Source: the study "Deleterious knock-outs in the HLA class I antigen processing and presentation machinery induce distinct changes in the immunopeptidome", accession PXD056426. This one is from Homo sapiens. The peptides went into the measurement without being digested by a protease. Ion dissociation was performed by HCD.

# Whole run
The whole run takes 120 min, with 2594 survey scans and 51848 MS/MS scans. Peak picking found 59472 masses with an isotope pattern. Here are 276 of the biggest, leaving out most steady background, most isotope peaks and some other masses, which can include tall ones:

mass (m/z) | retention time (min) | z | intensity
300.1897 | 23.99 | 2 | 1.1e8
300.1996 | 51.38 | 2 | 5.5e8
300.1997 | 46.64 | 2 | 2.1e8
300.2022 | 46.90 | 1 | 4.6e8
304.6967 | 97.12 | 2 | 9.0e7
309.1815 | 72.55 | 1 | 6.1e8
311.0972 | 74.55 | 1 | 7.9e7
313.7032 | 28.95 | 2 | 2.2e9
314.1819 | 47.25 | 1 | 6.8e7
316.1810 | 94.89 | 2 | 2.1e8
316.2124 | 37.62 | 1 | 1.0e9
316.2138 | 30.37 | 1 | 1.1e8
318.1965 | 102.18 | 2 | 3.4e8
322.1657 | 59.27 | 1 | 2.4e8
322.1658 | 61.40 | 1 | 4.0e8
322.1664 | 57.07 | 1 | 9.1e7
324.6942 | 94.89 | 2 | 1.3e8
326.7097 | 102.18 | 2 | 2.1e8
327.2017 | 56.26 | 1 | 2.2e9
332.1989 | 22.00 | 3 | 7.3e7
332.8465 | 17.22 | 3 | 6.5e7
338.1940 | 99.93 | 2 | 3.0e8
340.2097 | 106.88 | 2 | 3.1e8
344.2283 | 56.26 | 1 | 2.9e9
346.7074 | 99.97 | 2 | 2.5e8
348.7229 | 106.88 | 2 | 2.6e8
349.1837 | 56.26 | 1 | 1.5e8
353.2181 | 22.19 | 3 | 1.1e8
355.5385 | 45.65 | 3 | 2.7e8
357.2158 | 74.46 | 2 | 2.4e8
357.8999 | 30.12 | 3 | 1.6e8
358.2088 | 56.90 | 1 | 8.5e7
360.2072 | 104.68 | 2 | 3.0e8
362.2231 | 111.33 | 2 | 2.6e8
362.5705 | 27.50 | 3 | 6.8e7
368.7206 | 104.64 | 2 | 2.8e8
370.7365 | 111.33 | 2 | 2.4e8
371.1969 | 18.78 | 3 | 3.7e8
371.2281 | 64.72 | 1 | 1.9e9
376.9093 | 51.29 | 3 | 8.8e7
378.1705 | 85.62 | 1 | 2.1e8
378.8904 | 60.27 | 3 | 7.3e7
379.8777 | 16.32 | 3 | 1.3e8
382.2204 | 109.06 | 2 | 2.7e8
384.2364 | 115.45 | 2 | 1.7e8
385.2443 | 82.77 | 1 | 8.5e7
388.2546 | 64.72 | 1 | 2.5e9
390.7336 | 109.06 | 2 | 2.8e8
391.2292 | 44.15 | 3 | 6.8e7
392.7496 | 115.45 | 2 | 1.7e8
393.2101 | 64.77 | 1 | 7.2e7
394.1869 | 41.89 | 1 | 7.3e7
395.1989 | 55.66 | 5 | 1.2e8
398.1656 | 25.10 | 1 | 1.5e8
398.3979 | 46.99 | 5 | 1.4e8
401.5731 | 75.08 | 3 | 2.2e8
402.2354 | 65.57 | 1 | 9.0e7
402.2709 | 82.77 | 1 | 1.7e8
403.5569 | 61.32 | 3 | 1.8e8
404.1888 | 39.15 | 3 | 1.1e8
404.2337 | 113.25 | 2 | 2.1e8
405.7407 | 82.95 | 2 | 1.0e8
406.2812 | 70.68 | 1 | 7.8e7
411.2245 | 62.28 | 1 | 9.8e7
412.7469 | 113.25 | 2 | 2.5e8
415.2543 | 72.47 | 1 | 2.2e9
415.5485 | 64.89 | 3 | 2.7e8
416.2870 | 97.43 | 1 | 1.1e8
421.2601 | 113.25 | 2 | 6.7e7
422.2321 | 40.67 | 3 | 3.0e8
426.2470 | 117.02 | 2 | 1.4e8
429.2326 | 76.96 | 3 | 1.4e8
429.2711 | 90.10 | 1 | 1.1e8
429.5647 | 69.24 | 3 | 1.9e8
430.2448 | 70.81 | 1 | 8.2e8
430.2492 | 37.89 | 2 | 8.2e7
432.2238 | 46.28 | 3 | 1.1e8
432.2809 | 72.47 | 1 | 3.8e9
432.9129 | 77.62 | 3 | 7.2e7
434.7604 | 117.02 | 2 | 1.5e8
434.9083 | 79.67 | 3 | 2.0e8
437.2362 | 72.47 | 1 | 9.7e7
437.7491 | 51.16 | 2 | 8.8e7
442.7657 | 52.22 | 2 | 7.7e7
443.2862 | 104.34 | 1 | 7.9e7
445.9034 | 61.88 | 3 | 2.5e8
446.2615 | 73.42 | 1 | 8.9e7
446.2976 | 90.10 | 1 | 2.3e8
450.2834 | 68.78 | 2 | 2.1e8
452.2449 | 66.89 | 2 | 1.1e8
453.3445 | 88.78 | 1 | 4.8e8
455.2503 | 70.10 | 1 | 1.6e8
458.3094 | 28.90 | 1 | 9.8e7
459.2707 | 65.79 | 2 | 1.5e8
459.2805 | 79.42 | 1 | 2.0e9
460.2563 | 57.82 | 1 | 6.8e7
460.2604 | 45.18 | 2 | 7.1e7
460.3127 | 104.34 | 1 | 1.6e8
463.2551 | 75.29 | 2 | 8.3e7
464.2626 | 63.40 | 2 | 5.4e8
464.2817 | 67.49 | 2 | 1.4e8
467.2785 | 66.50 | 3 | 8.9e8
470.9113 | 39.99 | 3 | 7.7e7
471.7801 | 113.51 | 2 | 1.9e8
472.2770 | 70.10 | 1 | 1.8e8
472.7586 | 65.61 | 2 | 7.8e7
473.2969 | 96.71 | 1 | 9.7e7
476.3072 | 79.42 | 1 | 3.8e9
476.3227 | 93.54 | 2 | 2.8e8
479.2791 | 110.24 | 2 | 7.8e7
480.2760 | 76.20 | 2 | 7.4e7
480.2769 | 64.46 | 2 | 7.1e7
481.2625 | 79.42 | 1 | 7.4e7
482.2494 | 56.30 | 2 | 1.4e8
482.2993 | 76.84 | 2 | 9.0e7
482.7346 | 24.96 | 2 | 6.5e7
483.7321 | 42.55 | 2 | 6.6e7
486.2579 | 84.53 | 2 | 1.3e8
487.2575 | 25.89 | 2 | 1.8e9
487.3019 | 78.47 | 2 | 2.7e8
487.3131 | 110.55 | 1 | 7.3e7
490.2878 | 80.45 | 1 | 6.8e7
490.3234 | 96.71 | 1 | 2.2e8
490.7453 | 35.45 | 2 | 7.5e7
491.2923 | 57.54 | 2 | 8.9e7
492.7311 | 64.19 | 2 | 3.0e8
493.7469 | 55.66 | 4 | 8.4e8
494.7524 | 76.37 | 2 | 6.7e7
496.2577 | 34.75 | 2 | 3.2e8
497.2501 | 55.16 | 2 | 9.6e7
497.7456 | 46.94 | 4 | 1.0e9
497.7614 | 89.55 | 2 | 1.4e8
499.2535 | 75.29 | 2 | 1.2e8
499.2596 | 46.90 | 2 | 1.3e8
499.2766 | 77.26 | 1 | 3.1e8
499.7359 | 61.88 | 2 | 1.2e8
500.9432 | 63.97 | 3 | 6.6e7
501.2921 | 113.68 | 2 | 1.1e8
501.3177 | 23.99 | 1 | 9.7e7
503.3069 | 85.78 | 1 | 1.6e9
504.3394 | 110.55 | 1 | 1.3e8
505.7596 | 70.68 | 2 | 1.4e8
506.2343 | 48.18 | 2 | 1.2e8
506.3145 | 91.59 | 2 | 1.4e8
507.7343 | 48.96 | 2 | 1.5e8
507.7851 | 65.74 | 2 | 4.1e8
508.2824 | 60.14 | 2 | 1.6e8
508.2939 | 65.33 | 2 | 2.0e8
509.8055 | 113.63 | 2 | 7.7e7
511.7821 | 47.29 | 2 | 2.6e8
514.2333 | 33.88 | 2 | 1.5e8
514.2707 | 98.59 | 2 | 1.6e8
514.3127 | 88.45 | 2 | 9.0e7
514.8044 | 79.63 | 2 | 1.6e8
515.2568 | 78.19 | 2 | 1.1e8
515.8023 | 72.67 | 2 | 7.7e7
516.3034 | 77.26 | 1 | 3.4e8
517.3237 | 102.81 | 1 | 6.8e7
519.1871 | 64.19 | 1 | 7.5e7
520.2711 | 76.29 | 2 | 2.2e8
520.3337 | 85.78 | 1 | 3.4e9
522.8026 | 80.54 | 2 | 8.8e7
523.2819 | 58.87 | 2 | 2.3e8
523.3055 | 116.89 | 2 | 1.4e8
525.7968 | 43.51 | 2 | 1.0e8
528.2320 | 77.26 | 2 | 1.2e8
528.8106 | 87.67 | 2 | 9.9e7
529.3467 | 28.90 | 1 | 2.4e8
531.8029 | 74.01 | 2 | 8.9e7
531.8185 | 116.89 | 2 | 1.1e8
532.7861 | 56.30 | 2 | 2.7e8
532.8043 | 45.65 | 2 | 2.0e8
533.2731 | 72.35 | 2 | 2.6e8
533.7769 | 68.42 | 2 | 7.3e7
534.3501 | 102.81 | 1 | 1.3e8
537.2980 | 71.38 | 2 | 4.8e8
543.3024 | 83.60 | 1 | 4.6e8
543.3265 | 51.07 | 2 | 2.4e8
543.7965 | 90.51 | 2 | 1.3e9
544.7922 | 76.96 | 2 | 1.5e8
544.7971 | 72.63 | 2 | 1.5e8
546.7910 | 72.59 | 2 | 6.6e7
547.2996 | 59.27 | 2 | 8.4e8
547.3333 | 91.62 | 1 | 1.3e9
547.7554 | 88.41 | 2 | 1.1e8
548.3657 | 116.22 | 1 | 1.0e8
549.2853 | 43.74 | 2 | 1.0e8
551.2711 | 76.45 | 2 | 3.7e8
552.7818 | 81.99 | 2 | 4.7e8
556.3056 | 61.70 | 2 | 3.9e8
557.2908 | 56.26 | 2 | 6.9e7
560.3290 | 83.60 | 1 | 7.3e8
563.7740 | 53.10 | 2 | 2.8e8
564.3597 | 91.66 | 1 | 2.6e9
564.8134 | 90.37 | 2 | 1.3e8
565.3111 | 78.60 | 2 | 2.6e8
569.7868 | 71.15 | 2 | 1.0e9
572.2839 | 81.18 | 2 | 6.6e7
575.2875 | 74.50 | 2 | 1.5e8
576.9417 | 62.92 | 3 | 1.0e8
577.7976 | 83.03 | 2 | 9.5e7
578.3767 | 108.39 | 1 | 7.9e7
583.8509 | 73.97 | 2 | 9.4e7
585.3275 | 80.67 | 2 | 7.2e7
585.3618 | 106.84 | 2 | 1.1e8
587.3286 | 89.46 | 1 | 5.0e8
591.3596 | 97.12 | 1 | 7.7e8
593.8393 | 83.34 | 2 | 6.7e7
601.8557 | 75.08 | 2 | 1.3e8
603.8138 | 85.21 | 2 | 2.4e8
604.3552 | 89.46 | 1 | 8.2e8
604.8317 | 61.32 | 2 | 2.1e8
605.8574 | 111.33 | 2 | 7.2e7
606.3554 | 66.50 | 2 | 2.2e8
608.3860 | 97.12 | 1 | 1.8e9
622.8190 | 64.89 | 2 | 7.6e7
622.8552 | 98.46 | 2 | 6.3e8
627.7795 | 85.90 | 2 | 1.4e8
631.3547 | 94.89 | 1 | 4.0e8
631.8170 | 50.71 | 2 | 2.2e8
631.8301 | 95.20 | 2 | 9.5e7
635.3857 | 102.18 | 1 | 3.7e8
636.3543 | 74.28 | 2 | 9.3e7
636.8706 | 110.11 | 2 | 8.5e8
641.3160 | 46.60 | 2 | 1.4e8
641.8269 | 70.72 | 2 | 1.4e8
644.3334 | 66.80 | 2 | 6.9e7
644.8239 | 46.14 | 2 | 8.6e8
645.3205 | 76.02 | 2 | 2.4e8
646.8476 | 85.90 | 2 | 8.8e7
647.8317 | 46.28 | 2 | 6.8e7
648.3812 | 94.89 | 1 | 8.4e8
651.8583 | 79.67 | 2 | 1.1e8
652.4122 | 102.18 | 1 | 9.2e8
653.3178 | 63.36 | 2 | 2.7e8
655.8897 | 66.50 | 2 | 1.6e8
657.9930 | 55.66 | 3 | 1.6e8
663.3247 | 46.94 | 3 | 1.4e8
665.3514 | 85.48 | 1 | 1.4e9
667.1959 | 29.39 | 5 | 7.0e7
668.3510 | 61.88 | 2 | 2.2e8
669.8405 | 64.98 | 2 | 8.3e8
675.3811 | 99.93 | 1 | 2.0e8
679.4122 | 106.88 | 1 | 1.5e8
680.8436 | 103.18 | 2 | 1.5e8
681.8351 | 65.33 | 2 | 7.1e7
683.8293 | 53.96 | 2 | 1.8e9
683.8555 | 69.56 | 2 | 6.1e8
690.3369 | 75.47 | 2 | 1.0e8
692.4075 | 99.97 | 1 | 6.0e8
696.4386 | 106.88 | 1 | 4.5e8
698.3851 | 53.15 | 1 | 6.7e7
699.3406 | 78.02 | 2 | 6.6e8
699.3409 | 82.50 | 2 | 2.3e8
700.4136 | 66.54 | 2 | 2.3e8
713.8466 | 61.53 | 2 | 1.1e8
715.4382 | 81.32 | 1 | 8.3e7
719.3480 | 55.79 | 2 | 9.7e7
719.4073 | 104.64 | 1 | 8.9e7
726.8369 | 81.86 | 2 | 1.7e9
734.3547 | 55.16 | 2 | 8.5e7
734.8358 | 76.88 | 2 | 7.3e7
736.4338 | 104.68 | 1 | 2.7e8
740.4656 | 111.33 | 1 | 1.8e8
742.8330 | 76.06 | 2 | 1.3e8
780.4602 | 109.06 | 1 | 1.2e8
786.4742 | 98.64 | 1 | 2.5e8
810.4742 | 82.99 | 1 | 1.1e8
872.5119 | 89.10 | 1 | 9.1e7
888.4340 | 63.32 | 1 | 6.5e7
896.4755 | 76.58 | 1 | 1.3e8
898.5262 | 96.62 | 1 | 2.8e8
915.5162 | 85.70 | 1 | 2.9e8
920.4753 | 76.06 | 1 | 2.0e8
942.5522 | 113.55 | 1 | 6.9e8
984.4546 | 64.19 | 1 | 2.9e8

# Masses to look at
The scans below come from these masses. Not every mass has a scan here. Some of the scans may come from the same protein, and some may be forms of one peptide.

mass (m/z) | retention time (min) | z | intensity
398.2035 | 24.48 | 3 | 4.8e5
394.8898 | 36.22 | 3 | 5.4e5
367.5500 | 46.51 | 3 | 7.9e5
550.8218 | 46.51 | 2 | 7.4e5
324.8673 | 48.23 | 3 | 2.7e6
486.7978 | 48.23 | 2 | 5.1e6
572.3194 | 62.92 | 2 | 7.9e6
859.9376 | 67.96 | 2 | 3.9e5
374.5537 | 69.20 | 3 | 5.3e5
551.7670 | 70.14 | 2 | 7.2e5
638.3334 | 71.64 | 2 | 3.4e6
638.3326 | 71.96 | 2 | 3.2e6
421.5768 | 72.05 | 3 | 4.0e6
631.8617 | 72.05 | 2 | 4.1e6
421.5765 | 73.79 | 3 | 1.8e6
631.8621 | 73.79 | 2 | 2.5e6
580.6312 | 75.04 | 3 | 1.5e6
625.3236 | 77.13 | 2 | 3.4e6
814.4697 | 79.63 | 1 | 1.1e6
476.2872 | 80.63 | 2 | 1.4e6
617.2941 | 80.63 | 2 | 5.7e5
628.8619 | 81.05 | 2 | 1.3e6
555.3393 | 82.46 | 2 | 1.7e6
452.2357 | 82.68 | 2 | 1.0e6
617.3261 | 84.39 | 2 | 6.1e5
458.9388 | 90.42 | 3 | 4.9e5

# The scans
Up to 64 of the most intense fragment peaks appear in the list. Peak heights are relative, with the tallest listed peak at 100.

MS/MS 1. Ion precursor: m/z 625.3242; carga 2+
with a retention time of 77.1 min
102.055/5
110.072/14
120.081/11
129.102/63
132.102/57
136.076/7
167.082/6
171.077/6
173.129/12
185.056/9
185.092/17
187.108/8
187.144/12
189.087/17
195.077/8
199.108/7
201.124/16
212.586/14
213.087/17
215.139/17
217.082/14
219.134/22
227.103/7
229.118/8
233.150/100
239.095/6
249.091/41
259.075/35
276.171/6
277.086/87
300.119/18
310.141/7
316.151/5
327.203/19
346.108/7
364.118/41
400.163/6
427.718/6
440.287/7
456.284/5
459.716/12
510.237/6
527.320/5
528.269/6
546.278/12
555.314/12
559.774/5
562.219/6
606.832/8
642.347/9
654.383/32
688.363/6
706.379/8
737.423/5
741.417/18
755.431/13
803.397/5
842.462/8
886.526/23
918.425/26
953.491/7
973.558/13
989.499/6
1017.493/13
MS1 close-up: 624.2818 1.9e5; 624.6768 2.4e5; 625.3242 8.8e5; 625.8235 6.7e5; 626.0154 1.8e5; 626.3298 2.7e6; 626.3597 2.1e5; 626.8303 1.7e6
Annotation:
y2	233.150
b2	277.086
y1	132.102
b3	364.118
a2	249.091
b2-H2O	259.075
int PTKLDV	654.383
b8	918.425
y8	886.526
int PTK	327.203
b3-CH4SO	300.119
int ES-CO	189.087
y2-H2O	215.139
b2-CH4SO	213.087
int SP	185.092
int VT	201.124
int ES	217.082
y9	973.558
b9	1017.493
b8 2+	459.716
int PTKLD	555.314
int VT-CO	173.129
int LD	229.118
int PT	199.108
b9-CH4SO	953.491
int PTKL	440.287
b3-H2O	346.108
a9	989.499
b5	562.219
int SP-H2O	167.082
int KLDV	456.284
b10 2+	559.774
immonium E	102.055
b7	803.397
int DVT	316.151
Peptide call: M(+15.99)ESPTKLDVTL (99%)

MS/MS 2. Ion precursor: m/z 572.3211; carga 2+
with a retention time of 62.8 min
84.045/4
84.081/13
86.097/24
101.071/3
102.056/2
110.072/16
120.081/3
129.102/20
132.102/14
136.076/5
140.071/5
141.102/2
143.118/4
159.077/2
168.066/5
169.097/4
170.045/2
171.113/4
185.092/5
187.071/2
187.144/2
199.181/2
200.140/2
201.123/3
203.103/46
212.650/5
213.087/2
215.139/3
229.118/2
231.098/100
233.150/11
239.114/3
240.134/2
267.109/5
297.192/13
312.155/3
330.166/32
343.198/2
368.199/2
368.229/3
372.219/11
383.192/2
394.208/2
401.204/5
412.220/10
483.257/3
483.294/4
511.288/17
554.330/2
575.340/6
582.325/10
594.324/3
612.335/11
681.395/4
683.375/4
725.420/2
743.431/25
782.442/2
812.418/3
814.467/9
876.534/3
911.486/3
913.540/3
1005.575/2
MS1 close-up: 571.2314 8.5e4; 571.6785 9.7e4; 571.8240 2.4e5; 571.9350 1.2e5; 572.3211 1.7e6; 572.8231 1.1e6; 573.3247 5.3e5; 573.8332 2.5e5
Annotation:
b2	231.098
a2	203.103
b3	330.166
y7	743.431
immonium L/I	86.097
int PAKDV	511.288
y1	132.102
immonium K-NH3	84.081
int PAK	297.192
y2	233.150
y7 2+	372.219
int PAKDVT	612.335
int PAKD	412.220
y8	814.467
y5	575.340
b4	401.204
immonium E-H2O	84.045
int VA-CO	143.118
int VA	171.113
int AP	169.097
y9	913.540
int APAK	368.229
b9	911.486
b3-H2O	312.155
b8	812.418
y2-H2O	215.139
int VT	201.123
int AK	200.140
y7-H2O	725.420
int AP-CO	141.102
int KDV	343.198
immonium E	102.056
int EV	229.118
b4-H2O	383.192
int APA	240.134
b2-H2O	213.087
Peptide call: TEVAPAKDVTL (99%)

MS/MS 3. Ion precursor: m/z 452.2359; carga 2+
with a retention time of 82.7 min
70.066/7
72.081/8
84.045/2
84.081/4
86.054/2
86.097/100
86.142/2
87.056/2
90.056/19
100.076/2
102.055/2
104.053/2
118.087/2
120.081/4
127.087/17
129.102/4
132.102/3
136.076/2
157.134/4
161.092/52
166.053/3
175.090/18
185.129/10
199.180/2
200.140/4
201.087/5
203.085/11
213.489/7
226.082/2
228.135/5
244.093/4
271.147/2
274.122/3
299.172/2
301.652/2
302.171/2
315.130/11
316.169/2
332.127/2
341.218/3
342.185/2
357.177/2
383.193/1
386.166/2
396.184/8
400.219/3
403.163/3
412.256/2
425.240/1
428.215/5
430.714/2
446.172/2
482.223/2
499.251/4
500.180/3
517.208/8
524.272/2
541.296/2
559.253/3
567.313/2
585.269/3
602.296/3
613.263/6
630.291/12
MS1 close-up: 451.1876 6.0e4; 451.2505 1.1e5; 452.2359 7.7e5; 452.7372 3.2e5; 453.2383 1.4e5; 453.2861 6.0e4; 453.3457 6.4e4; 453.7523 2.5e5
Annotation:
immonium L/I	86.097
y2	161.092
y1	90.056
a2	175.090
b6	630.291
int AEN	315.130
b2	203.085
int LA	185.129
b5	517.208
b6-NH3	613.263
int AENI	428.215
int NI	228.135
int AE	201.087
int NI-CO	200.140
int EN	244.093
int LA-CO	157.134
b3	274.122
b5-NH3	500.180
int NIL	341.218
a6	602.296
b4	403.163
immonium E-H2O	84.045
int ENI	357.177
immonium E	102.055
int MAEN	446.172
int MAE	332.127
immonium N	87.056
immonium M	104.053
int NILA	412.256
int EN-H2O	226.082
Peptide call: AMAENILAA (99%)

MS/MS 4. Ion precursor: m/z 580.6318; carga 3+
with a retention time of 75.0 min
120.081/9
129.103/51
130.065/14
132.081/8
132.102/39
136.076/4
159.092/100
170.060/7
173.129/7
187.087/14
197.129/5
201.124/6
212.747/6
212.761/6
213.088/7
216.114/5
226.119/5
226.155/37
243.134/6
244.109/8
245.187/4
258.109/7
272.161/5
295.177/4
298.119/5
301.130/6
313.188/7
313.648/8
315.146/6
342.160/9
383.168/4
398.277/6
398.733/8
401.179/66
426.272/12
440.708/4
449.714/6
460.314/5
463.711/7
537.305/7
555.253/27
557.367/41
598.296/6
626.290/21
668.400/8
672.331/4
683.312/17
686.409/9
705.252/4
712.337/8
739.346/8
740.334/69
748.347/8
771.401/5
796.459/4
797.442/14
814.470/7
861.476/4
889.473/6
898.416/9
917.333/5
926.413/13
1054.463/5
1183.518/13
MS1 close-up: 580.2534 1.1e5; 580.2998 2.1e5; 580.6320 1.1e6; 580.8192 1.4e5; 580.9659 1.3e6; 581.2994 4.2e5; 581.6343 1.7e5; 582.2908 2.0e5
Annotation:
immonium W	159.092
b8	740.334
b3	401.179
y5	557.367
y1	132.102
int PK	226.155
b5	555.253
b6	626.290
b7	683.312
y7-NH3	797.442
b9	926.413
b11	1183.518
int PKSL	426.272
y6	686.409
b7 2+	342.160
a9	898.416
int GW	244.109
y6-H2O	668.400
y7-H2O 2+	398.733
b14-H2O 2+	739.346
b14 2+	748.347
b6 2+	313.648
a8	712.337
int PKS	313.188
int SL-CO	173.129
b9 2+	463.711
int DP	213.088
y7	814.470
int QE	258.109
int WQ	315.146
a6	598.296
int SL	201.124
int GGW	301.130
b10	1054.463
y4	460.314
int PGA	226.119
int GW-CO	216.114
y7-H2O	796.459
b3-H2O	383.168
int PKS-H2O	295.177
y2	245.187
Peptide call: REDPGAGGWQEPKSLL (99%)

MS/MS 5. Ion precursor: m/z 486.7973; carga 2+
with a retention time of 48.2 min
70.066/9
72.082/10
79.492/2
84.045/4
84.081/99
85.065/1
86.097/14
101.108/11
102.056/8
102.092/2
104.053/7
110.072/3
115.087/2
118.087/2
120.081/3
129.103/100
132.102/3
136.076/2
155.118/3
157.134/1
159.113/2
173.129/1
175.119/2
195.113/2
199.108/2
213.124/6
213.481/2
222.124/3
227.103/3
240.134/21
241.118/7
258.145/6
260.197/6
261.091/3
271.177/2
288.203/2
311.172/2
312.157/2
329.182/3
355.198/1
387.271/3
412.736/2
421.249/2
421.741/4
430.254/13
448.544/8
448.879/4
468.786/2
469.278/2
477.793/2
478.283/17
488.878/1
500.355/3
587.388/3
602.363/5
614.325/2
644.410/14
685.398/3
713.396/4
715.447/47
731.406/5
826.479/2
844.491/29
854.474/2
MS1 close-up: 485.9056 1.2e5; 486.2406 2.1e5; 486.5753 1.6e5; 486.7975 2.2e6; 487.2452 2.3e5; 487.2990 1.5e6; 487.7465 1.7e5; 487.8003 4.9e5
Annotation:
immonium K-NH3	84.081
y7	715.447
y8	844.491
b2-H2O	240.134
precursor-NH3 2+	478.283
immonium L/I	86.097
y6	644.410
a1	101.108
immonium V	72.082
immonium E	102.056
b2-NH3	241.118
b2	258.145
immonium E-H2O	84.045
y1	132.102
y5	587.388
b3	329.182
y3	387.271
y4	500.355
b8 2+	421.249
precursor-H2O 2+	477.793
b3-H2O	311.172
y8-H2O	826.479
y2-NH3	271.177
y2	288.203
b8-NH3 2+	412.736
b3-NH3	312.157
Peptide call: KEAGSIVRL (99%)

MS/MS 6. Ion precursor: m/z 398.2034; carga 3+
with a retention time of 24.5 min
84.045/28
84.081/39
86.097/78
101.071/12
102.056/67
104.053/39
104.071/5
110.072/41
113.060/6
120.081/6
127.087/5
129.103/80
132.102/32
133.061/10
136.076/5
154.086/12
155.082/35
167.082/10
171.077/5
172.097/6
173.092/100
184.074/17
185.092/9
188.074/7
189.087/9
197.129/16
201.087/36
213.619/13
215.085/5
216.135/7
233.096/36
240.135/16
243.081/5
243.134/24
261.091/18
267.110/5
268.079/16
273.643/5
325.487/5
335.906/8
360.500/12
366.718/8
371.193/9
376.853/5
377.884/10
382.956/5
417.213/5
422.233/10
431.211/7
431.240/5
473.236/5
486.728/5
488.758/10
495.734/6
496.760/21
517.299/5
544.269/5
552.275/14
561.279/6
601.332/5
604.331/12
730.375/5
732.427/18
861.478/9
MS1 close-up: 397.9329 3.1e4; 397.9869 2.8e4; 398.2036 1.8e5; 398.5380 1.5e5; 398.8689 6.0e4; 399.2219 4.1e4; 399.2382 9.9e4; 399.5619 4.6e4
Annotation:
a2	173.092
immonium L/I	86.097
immonium E	102.056
immonium M	104.053
immonium K-NH3	84.081
b2	201.087
y1	132.102
immonium E-H2O	84.045
y2-H2O	243.134
y8 2+	496.760
y6	732.427
y9-H2O 2+	552.275
y5	604.331
immonium Q	101.071
y7-H2O 2+	422.233
y3-H2O	371.193
y7	861.478
y6 2+	366.718
y9 2+	561.279
y4	517.299
y7 2+	431.240
int SKQE	473.236
Peptide call: AEMEKSKQEL (99%)

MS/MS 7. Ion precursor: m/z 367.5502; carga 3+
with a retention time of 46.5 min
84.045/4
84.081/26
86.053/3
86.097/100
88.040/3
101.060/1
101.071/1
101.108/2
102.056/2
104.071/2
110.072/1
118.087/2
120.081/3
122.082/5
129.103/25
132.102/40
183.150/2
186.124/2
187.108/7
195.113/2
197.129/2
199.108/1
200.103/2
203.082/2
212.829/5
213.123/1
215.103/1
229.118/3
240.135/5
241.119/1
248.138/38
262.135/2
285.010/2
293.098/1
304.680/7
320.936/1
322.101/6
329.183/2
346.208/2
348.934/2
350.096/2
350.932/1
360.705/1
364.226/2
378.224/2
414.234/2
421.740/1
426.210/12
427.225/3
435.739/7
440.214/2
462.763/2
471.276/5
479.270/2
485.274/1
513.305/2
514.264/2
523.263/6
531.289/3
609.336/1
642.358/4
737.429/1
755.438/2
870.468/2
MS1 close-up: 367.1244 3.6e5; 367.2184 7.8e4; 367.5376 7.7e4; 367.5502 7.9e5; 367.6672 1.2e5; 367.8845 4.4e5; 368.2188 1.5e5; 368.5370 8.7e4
Annotation:
immonium L/I	86.097
y1	132.102
immonium K-NH3	84.081
b8 2+	435.739
int DV-CO	187.108
b2-H2O	240.135
b6	642.358
immonium E-H2O	84.045
b8-NH3 2+	427.225
immonium D	88.040
int ID	229.118
a1	101.108
int GK	186.124
int GKID	414.234
b4-NH3	440.214
b5	514.264
immonium E	102.056
b8	870.468
b3	329.183
int AQ	200.103
b7	755.438
b7 2+	378.224
immonium Q	101.071
int DV	215.103
b7-H2O	737.429
b2-NH3	241.119
b9 2+	485.274
Peptide call: KEAQGKIDVL (99%)

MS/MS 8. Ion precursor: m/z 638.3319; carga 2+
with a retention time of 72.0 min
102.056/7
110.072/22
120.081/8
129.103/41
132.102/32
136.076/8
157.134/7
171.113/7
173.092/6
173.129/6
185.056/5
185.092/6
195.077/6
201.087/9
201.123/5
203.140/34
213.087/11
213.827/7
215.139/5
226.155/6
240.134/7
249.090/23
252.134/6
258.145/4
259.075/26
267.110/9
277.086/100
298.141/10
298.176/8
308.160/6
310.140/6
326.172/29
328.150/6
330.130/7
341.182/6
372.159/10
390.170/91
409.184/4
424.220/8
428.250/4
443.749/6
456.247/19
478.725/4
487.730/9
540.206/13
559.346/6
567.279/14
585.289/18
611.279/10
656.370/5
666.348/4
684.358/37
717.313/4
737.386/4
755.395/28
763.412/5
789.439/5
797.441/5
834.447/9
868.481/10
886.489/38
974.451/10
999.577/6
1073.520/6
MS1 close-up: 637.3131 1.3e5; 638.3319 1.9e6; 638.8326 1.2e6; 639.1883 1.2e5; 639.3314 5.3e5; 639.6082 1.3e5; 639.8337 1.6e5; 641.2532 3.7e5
Annotation:
b2	277.086
b3	390.170
y8	886.489
int PTEKEV	684.358
y2	203.140
y1	132.102
b3-CH4SO	326.172
b2-H2O	259.075
a2	249.090
int PTEK	456.247
int PTEKE	585.289
b2-CH4SO	213.087
b3-H2O	372.159
y8-H2O	868.481
b8	974.451
b8 2+	487.730
int EK-H2O	240.134
int VA	171.113
immonium E	102.056
y8 2+	443.749
int PTE-H2O	310.140
y9	999.577
b9	1073.520
int PTE	328.150
y5	559.346
y7	789.439
int KEVA	428.250
int EK	258.145
b8-H2O 2+	478.725
b6	717.313
Peptide call: M(+15.99)ELPTEKEVAL (99%)

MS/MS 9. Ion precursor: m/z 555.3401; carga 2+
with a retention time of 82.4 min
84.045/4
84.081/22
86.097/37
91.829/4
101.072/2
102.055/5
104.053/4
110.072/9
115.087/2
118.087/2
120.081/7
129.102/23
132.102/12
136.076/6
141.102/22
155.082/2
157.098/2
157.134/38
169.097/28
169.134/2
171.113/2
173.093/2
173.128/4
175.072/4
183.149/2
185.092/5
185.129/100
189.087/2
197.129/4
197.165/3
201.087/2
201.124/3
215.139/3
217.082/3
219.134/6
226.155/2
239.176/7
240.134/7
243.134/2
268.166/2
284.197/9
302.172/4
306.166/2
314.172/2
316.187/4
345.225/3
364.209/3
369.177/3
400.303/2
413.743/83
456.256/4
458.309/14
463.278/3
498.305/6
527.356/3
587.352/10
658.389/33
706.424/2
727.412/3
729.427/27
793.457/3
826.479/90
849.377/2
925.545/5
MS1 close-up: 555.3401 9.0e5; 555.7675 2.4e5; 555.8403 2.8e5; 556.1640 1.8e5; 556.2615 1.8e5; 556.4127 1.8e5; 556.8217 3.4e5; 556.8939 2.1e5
Annotation:
b2	185.129
y8	826.479
y8 2+	413.743
a2	157.134
immonium L/I	86.097
y6	658.389
int PA	169.097
y7	729.427
int PA-CO	141.102
y4	458.309
y5	587.352
b3	284.197
int PAA	240.134
immonium E	102.055
y9	925.545
int VP	197.129
immonium E-H2O	84.045
y9 2+	463.278
y3	345.225
int EI-CO	215.139
int PAAE	369.177
int AE	201.087
y1	118.087
int AE-CO	173.093
int VP-CO	169.134
int VPA	268.166
int EI	243.134
y2-H2O	171.113
int AEI	314.172
Peptide call: ALVPAAEIRAV (99%)

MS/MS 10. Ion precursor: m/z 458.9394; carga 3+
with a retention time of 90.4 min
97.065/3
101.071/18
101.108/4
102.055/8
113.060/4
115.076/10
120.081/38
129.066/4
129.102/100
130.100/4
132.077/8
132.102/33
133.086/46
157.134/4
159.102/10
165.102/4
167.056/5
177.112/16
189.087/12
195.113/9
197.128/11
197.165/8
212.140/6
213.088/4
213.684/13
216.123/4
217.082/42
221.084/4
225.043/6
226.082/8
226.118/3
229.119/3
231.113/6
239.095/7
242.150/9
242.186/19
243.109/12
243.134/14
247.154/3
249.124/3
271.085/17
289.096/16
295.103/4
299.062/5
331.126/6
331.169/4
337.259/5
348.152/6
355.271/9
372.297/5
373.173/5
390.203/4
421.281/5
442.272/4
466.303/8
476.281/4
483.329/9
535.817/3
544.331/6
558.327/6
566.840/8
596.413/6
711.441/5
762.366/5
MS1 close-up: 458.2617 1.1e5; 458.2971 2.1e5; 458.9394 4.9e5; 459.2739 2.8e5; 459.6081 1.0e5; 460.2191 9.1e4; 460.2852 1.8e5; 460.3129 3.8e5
Annotation:
immonium F	120.081
y1	132.102
b2	242.186
immonium Q	101.071
y2-NH3	243.134
b3	355.271
y2-H2O	242.150
b4	483.329
immonium E	102.055
b4-NH3	466.303
b9 2+	558.327
b5	596.413
b6	711.441
int DKE	373.173
b3-H2O	337.259
y6-NH3	762.366
a1	101.108
y6 2+	390.203
b8-NH3 2+	476.281
Peptide call: KLLQLDKEFQL (99%)

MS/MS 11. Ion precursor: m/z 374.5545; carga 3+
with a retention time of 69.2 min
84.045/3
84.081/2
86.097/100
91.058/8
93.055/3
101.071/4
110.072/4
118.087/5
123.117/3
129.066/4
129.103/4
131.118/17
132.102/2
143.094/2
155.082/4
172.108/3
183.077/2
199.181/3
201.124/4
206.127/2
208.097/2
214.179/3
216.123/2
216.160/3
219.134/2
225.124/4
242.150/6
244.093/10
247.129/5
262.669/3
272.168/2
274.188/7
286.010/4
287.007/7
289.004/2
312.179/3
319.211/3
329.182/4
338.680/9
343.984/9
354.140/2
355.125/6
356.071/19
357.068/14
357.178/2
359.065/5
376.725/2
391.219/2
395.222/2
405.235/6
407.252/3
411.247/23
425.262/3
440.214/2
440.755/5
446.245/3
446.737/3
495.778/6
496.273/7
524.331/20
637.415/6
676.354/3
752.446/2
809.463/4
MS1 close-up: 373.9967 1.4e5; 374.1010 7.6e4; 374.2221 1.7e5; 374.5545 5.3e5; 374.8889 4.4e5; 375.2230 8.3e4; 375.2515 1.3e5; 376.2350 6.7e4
Annotation:
immonium L/I	86.097
y3	411.247
y4	524.331
int AGD	244.093
y9-NH3 2+	496.273
y2	274.188
b2	242.150
y7 2+	405.235
y9-H2O 2+	495.778
y5	637.415
y8 2+	440.755
y1	118.087
y7	809.463
b2-NH3	225.124
immonium H	110.072
int AG	129.066
immonium Q	101.071
int LHR	407.252
y5 2+	319.211
y4 2+	262.669
immonium Q-NH3	84.045
y3 2+	206.127
y6 2+	376.725
y6	752.446
int AGDI	357.178
Peptide call: LQAGDILHRV (99%)

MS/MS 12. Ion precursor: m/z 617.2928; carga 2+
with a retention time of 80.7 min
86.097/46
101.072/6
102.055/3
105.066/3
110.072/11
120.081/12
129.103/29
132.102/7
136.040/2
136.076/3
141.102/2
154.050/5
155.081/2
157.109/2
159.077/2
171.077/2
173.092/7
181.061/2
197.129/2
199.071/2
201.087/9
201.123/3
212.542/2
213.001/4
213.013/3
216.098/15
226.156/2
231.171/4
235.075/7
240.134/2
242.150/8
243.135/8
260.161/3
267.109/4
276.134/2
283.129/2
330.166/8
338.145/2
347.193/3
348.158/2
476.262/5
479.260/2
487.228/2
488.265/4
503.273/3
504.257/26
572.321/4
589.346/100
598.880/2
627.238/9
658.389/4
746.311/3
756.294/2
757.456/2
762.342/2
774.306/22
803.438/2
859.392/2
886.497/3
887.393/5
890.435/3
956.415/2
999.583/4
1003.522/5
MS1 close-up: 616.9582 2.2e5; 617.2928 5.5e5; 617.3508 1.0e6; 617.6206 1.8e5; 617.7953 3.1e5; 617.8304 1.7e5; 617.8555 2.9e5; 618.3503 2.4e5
Annotation:
immonium L/I	86.097
b7	774.306
immonium F	120.081
immonium H	110.072
b6	627.238
y2-NH3	243.135
y2-H2O	242.150
y3-NH3	330.166
y1	132.102
immonium Q	101.072
b8	887.393
b2	267.109
a7	746.311
y2	260.161
immonium E	102.055
y3	347.193
a8	859.392
b9-H2O	956.415
b7-H2O	756.294
b3	338.145
Peptide call: HEASSDFISQL (99%)

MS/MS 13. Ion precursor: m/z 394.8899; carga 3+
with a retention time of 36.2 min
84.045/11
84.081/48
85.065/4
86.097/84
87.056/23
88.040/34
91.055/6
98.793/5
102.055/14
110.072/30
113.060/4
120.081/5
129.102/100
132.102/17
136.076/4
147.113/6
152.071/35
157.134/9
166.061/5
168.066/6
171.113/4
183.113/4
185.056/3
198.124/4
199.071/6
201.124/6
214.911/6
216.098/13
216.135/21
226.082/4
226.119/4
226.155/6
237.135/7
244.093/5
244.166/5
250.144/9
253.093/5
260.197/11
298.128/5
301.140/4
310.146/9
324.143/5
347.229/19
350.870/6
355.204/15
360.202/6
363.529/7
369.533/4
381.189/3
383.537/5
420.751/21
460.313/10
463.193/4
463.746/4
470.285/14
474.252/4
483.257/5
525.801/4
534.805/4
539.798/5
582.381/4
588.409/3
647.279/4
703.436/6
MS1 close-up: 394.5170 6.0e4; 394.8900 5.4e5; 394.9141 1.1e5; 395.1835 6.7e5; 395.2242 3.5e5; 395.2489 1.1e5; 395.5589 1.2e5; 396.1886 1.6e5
Annotation:
immonium L/I	86.097
immonium K-NH3	84.081
immonium D	88.040
immonium H	110.072
a1	87.056
y7 2+	420.751
y3	347.229
y1	132.102
immonium E	102.055
y8 2+	470.285
a2	216.098
immonium E-H2O	84.045
y2	260.197
y4	460.313
y6	703.436
b2	244.093
b5 2+	298.128
y9-H2O 2+	525.801
b4-NH3	463.193
b2-H2O	226.082
y9 2+	534.805
int HDK	381.189
y5	588.409
Peptide call: NEVHDKLSKL (99%)

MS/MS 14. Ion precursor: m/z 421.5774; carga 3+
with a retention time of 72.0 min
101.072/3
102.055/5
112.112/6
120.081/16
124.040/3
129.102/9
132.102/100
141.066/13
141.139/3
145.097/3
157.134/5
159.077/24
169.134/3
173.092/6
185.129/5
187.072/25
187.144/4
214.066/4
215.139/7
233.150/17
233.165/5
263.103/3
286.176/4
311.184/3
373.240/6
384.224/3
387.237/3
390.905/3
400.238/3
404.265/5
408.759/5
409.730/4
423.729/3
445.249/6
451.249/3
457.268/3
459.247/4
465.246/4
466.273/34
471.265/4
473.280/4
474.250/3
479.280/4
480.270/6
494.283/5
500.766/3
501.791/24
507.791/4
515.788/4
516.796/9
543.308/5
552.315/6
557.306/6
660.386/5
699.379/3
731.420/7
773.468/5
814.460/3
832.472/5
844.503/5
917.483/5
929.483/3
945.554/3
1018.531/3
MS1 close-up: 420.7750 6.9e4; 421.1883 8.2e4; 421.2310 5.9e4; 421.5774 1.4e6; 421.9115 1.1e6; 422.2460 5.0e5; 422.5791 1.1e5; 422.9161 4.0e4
Annotation:
y1	132.102
b2	187.072
a2	159.077
y2	233.150
immonium F	120.081
y2-H2O	215.139
b8 2+	480.270
int AT	173.092
b10-H2O 2+	557.306
immonium E	102.055
int IA-CO	157.134
int IA	185.129
y3-H2O	286.176
b9 2+	515.788
y8-H2O 2+	473.280
b8-H2O 2+	471.265
int AT-CO	145.097
b7 2+	423.729
b6	699.379
int DF	263.103
y8-H2O	945.554
Peptide call: GEIKRDFIATL (99%)

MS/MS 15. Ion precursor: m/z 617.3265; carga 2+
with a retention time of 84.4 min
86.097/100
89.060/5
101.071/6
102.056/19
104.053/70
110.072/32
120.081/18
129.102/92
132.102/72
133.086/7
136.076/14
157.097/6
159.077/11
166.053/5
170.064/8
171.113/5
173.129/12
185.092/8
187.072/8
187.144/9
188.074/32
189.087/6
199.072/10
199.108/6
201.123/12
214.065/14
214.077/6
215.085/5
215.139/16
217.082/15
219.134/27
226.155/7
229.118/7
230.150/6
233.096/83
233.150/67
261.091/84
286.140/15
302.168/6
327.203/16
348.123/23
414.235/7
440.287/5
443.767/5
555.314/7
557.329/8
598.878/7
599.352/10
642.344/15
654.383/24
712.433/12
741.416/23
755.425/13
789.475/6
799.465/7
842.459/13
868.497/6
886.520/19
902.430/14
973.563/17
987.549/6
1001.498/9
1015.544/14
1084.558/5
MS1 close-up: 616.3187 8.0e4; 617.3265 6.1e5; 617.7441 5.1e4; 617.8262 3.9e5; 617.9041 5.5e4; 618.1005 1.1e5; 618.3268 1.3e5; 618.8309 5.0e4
Relative to scan 1, the neutral mass is about 16.00 Da lighter. Recurring here: that scan's y1, y2, y8 and y9. Moved by the same mass: scan 1's b2 to 261.091, b3 to 348.123, b8 to 902.430, b9 to 1001.498.
Annotation:
immonium L/I	86.097
b2	261.091
a2	233.096
y1	132.102
immonium M	104.053
y2	233.150
int PTKLDV	654.383
b3	348.123
y8	886.520
immonium E	102.056
y9	973.563
int PTK	327.203
y2-H2O	215.139
int ES	217.082
int SPT	286.140
b8	902.430
int VT-CO	173.129
int VT	201.123
int ES-H2O	199.072
b9	1001.498
int SP	185.092
int SPTK	414.235
int PTKLD	555.314
int LD	229.118
int PT	199.108
int ES-CO	189.087
y7	789.475
int SP-CO	157.097
int TK	230.150
y8 2+	443.767
int PT-CO	171.113
int PTKL	440.287
Peptide call: MESPTKLDVTL (99%)

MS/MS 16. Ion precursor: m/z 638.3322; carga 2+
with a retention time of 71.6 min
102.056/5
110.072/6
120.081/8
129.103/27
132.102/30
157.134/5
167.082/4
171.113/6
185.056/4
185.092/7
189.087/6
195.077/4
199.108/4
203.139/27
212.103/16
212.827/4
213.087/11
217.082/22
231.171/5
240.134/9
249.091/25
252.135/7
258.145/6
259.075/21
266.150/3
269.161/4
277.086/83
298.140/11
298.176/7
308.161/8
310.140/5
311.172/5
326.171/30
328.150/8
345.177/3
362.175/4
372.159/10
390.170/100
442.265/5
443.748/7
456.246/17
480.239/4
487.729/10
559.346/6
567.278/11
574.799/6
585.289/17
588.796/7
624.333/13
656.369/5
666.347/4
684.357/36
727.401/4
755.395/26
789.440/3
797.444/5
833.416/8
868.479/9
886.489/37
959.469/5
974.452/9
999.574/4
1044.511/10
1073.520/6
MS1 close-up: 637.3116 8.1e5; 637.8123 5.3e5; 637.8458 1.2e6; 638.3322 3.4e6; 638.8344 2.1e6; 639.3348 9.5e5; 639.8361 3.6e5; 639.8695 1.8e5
The same precursor as scan 8 and at about the same time. The peaks in common include scan 8's b9, y1, y2, y5, y7, y8, y8 2+ and y9.
Annotation:
b3	390.170
b2	277.086
y8	886.489
int PTEKEV	684.357
b3-CH4SO	326.171
y1	132.102
y2	203.139
a2	249.091
b2-H2O	259.075
int PTEKE	585.289
int PTEK	456.246
b2-CH4SO	213.087
b3-H2O	372.159
b8 2+	487.729
y8-H2O	868.479
int EK-H2O	240.134
b8	974.452
int PTE	328.150
y8 2+	443.748
int VA	171.113
int EK	258.145
b9	1073.520
y5	559.346
int PTE-H2O	310.140
immonium E	102.056
int PT	199.108
y9	999.574
a3	362.175
y7	789.440
Peptide call: M(+15.99)ELPTEKEVAL (99%)

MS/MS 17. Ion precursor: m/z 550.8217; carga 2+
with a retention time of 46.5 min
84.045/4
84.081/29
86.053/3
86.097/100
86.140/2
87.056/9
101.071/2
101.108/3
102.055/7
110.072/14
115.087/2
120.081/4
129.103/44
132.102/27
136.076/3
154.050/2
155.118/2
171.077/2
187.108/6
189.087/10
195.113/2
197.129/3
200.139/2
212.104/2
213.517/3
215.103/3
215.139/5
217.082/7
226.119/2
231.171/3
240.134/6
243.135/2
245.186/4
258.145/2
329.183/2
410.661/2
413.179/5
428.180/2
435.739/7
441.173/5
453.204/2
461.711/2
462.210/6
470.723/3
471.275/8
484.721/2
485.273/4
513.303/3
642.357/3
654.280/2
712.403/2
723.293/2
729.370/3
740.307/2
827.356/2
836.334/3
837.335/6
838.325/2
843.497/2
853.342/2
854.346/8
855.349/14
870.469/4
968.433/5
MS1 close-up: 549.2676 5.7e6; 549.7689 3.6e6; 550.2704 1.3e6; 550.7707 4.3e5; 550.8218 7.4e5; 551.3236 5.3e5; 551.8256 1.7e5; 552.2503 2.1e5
Same neutral mass as scan 7, at another charge and at about the same time. Shared peaks include scan 7's b3, b6, b8, b8 2+, b9 2+ and y1.
Annotation:
immonium L/I	86.097
immonium K-NH3	84.081
y1	132.102
b8 2+	435.739
immonium E	102.055
b2-H2O	240.134
b9 2+	485.273
b8	870.469
immonium E-H2O	84.045
y2	231.171
a1	101.108
b6	642.357
y8	843.497
b3	329.183
b2	258.145
immonium Q	101.071
Peptide call: KEAQGKIDVL (99%)

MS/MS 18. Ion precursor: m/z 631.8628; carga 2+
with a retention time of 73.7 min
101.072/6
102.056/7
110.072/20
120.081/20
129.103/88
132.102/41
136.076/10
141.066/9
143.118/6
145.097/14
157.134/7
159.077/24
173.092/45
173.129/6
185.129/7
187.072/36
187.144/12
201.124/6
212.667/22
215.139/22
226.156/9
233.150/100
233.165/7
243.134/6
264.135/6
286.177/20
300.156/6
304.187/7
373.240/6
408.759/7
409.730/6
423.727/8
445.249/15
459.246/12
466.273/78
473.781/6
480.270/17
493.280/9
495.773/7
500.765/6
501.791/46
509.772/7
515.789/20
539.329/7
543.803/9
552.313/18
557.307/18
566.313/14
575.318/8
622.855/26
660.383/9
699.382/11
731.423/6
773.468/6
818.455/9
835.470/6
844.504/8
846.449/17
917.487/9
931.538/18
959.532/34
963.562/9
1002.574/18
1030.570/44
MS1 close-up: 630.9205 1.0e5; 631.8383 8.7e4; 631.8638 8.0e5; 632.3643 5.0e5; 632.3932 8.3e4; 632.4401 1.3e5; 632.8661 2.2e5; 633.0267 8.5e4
Same neutral mass as scan 14, at another charge, but 2 min later. Recurring here: scan 14's b2, b6, b7 2+, b8 2+, b9 2+, y1 and y2.
Annotation:
y2	233.150
int AT	173.092
b9	1030.570
y1	132.102
b2	187.072
b8	959.532
precursor-H2O 2+	622.855
a2	159.077
y2-H2O	215.139
immonium F	120.081
y3-H2O	286.177
b9 2+	515.789
b10-H2O 2+	557.307
a9	1002.574
a8	931.538
b7	846.449
b8 2+	480.270
int AT-CO	145.097
b10 2+	566.313
b6	699.382
a7	818.455
y8	963.562
b7 2+	423.727
int IA-CO	157.134
immonium E	102.056
y3	304.187
int IA	185.129
int EI	243.134
y7	835.470
b3	300.156
Peptide call: GEIKRDFIATL (99%)

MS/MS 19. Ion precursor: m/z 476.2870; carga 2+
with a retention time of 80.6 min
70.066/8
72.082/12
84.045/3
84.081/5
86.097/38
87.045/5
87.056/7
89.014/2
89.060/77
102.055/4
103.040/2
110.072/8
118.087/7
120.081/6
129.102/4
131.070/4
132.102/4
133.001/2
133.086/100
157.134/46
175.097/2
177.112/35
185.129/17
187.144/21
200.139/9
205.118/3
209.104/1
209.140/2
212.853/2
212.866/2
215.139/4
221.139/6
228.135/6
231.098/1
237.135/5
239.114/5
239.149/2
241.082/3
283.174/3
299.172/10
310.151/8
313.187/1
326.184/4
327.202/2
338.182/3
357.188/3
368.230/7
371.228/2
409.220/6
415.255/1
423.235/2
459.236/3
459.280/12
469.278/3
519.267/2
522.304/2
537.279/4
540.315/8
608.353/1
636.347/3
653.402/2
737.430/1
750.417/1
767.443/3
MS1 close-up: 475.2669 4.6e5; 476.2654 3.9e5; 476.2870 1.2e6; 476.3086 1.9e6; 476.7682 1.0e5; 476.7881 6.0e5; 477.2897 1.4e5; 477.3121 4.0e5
Annotation:
a2	157.134
immonium L/I	86.097
b2	185.129
immonium V	72.082
b3	299.172
int ATH	310.151
y5	540.315
immonium H	110.072
immonium N	87.056
y3	368.230
int ATHV	409.220
y1	132.102
y4	469.278
y7	767.443
int THV	338.182
y6	653.402
y5-H2O	522.304
y6 2+	327.202
int IATH	423.235
y7-NH3	750.417
Peptide call: ALNIATHVL (99%)

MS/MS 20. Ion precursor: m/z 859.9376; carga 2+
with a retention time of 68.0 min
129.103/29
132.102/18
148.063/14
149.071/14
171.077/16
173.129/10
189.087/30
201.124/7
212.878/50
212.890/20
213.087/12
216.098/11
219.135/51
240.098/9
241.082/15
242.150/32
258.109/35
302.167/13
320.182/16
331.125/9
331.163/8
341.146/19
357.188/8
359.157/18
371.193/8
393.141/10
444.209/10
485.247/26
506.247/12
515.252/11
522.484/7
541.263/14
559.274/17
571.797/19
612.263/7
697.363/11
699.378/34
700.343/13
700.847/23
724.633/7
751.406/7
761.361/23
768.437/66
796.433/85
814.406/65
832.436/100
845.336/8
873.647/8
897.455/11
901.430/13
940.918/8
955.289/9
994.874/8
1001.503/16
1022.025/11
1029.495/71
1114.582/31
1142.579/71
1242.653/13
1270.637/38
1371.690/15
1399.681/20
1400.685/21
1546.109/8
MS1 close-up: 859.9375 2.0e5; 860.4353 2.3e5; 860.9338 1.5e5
Annotation:
b10	1142.579
b9	1029.495
b7	814.406
y2	219.135
b11	1270.637
b6	699.378
a10	1114.582
b4	485.247
b12 M+1	1400.685
b12	1399.681
b10 2+	571.797
int QET-H2O	341.146
int QET	359.157
y1	132.102
y5-H2O	559.274
y3	320.182
a9	1001.503
a12	1371.690
y3-H2O	302.167
b8	901.430
b12 2+	700.343
b9-H2O 2+	506.247
b9 2+	515.252
int LDSQ	444.209
int DSQ	331.125
int IQE	371.193
b3	357.188
y2-H2O	201.124
Peptide call: REAQTLDSQIQETSI (99%)

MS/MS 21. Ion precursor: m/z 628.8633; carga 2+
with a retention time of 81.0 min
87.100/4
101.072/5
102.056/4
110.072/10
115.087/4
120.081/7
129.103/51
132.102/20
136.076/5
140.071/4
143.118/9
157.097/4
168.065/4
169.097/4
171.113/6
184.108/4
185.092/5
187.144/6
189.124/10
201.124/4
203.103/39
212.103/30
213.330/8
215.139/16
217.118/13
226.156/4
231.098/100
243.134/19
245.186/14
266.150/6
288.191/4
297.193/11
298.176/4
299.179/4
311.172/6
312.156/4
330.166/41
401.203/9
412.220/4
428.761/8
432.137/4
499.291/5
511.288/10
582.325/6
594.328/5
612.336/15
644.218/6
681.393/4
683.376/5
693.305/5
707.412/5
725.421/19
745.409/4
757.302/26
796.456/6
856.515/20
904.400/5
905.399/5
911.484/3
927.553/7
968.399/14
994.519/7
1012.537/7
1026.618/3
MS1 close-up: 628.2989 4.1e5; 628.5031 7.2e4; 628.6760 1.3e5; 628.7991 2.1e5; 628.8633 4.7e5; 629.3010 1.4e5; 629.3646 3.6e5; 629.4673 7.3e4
Compared with scan 2, the neutral mass is about 113.08 Da heavier. Recurring here: that scan's b2, b3, b4, b9 and y1. Moved by the same mass, divided by the ion's charge: that scan's y7 to 856.515 (y8 here), y7 2+ to 428.761 (y8 2+ here), y8 to 927.553 (y9 here), y9 to 1026.618 (y10 here).
Annotation:
b2	231.098
b3	330.166
a2	203.103
y8	856.515
y1	132.102
int PAKDVT	612.336
y2	245.186
int PAK	297.193
int PAKDV	511.288
b4	401.203
y8 2+	428.761
b10-H2O	994.519
y9	927.553
b10	1012.537
int PAKD	412.220
immonium E	102.056
b3-H2O	312.156
y10	1026.618
b9	911.484
Peptide call: TEVAPAKDVTLL (98%)

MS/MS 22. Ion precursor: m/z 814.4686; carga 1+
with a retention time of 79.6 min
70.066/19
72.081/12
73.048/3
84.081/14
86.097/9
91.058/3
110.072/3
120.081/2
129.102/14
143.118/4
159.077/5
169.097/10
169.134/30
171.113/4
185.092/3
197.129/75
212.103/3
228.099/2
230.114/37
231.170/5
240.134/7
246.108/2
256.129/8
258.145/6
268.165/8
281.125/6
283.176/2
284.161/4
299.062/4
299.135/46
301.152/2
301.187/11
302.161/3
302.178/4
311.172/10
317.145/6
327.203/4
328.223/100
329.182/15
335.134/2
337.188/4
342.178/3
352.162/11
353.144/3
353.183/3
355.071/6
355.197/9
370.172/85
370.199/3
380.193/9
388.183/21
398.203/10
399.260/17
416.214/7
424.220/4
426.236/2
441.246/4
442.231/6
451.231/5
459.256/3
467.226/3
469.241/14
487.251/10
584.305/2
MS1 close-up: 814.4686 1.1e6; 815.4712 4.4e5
Annotation:
y3	328.223
b3	230.114
immonium P	70.066
y4	399.260
b4	329.182
b6-H2O	469.241
immonium V	72.081
a4	301.187
b4-H2O	311.172
b5-H2O	398.203
b6	487.251
immonium L/I	86.097
int VSAP	355.197
int APV	268.165
int SAP	256.129
b5	416.214
int AVS-H2O	240.134
int AVS	258.145
y2	231.170
b2	159.077
a6	459.256
b7	584.305
Peptide call: SAAVSAPVL (99%)

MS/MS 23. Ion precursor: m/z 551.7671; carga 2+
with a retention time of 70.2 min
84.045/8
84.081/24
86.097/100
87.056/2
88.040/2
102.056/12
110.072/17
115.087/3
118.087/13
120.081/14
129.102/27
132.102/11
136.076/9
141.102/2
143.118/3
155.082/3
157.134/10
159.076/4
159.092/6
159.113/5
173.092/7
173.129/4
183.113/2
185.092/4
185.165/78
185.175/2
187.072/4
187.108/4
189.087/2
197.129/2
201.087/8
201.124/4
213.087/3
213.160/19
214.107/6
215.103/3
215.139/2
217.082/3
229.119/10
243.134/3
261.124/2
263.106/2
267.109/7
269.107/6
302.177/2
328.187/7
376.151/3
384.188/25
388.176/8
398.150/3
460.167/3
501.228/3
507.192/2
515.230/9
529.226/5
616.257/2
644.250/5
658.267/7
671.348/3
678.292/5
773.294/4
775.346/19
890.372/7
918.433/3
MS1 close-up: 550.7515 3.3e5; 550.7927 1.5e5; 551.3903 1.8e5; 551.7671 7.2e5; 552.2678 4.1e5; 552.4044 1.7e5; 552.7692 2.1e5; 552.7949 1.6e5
Annotation:
immonium L/I	86.097
a2	185.165
y3	384.188
b2	213.160
y6	775.346
immonium H	110.072
y1	118.087
immonium E	102.056
y2-H2O	229.119
y4	515.230
immonium Y	136.076
y6 2+	388.176
immonium E-H2O	84.045
int HE	267.109
y7	890.372
b3	328.187
int PYMHE	658.267
int MH	269.107
int PYMH	529.226
y5	678.292
int VD-CO	187.108
int DP-CO	185.092
int MHE	398.150
int DP	213.087
int DPY	376.151
int VD	215.103
immonium D	88.040
int DPYM	507.192
int PY	261.124
Peptide call: LVDPYMHEV (99%)

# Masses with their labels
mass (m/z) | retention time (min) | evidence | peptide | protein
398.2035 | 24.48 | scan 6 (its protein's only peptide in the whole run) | AEMEKSKQEL | TRIM16L (or a close relative) (rests on one peptide)
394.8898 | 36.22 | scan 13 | NEVHDKLSKL | DST
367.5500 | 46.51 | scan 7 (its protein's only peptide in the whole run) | KEAQGKIDVL | RAB3IP (rests on one peptide)
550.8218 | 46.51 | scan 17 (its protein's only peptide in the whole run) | KEAQGKIDVL | RAB3IP (rests on one peptide)
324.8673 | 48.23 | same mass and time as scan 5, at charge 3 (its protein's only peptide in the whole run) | KEAGSIVRL | DLG2 (or a close relative) (rests on one peptide)
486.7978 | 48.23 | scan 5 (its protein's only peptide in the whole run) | KEAGSIVRL | DLG2 (or a close relative) (rests on one peptide)
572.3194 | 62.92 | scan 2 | TEVAPAKDVTL | MAP4
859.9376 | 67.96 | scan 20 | REAQTLDSQIQETSI | MAP4
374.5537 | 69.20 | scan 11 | LQAGDILHRV | PDCD11
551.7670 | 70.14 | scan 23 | LVDPYMHEV | TAF2
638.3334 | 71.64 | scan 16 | M(+15.99)ELPTEKEVAL | MAP4
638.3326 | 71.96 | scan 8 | M(+15.99)ELPTEKEVAL | MAP4
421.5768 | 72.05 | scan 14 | GEIKRDFIATL | MAP4
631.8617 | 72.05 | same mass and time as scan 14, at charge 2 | GEIKRDFIATL | MAP4
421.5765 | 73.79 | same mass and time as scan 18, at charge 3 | GEIKRDFIATL | MAP4
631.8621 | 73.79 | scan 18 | GEIKRDFIATL | MAP4
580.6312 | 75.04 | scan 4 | REDPGAGGWQEPKSLL | TNRC18
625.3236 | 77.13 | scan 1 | M(+15.99)ESPTKLDVTL | MAP4
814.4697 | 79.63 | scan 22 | SAAVSAPVL | KISS1R
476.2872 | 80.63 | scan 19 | ALNIATHVL | FTSJ1
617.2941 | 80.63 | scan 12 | HEASSDFISQL | TNRC18
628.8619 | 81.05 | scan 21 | TEVAPAKDVTLL | MAP4
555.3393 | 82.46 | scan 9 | ALVPAAEIRAV | HID1
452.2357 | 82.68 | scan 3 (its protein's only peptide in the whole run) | AMAENILAA | NOL4L (rests on one peptide)
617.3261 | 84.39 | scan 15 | MESPTKLDVTL | MAP4
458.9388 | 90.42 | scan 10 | KLLQLDKEFQL | FTSJ1

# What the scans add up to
- Scans 1, 2, 8, 14, 15, 16, 18, 20 and 21: 6 peptides of Microtubule-associated protein 4 (MAP4, P27816). These scans cover residues 19-29, 278-288, 306-316, 340-351 and 1138-1152 of its 1152 residues.
- Scans 4 and 12: 2 peptides of Trinucleotide repeat-containing gene 18 protein (TNRC18, O15417). These scans cover residues 1602-1612 and 2484-2499 of its 2968 residues.
- Scans 10 and 19: 2 peptides of tRNA (cytidine(32)/guanosine(34)-2'-O)-methyltransferase (FTSJ1, Q9UET6). These scans cover residues 28-38 and 139-147 of its 329 residues.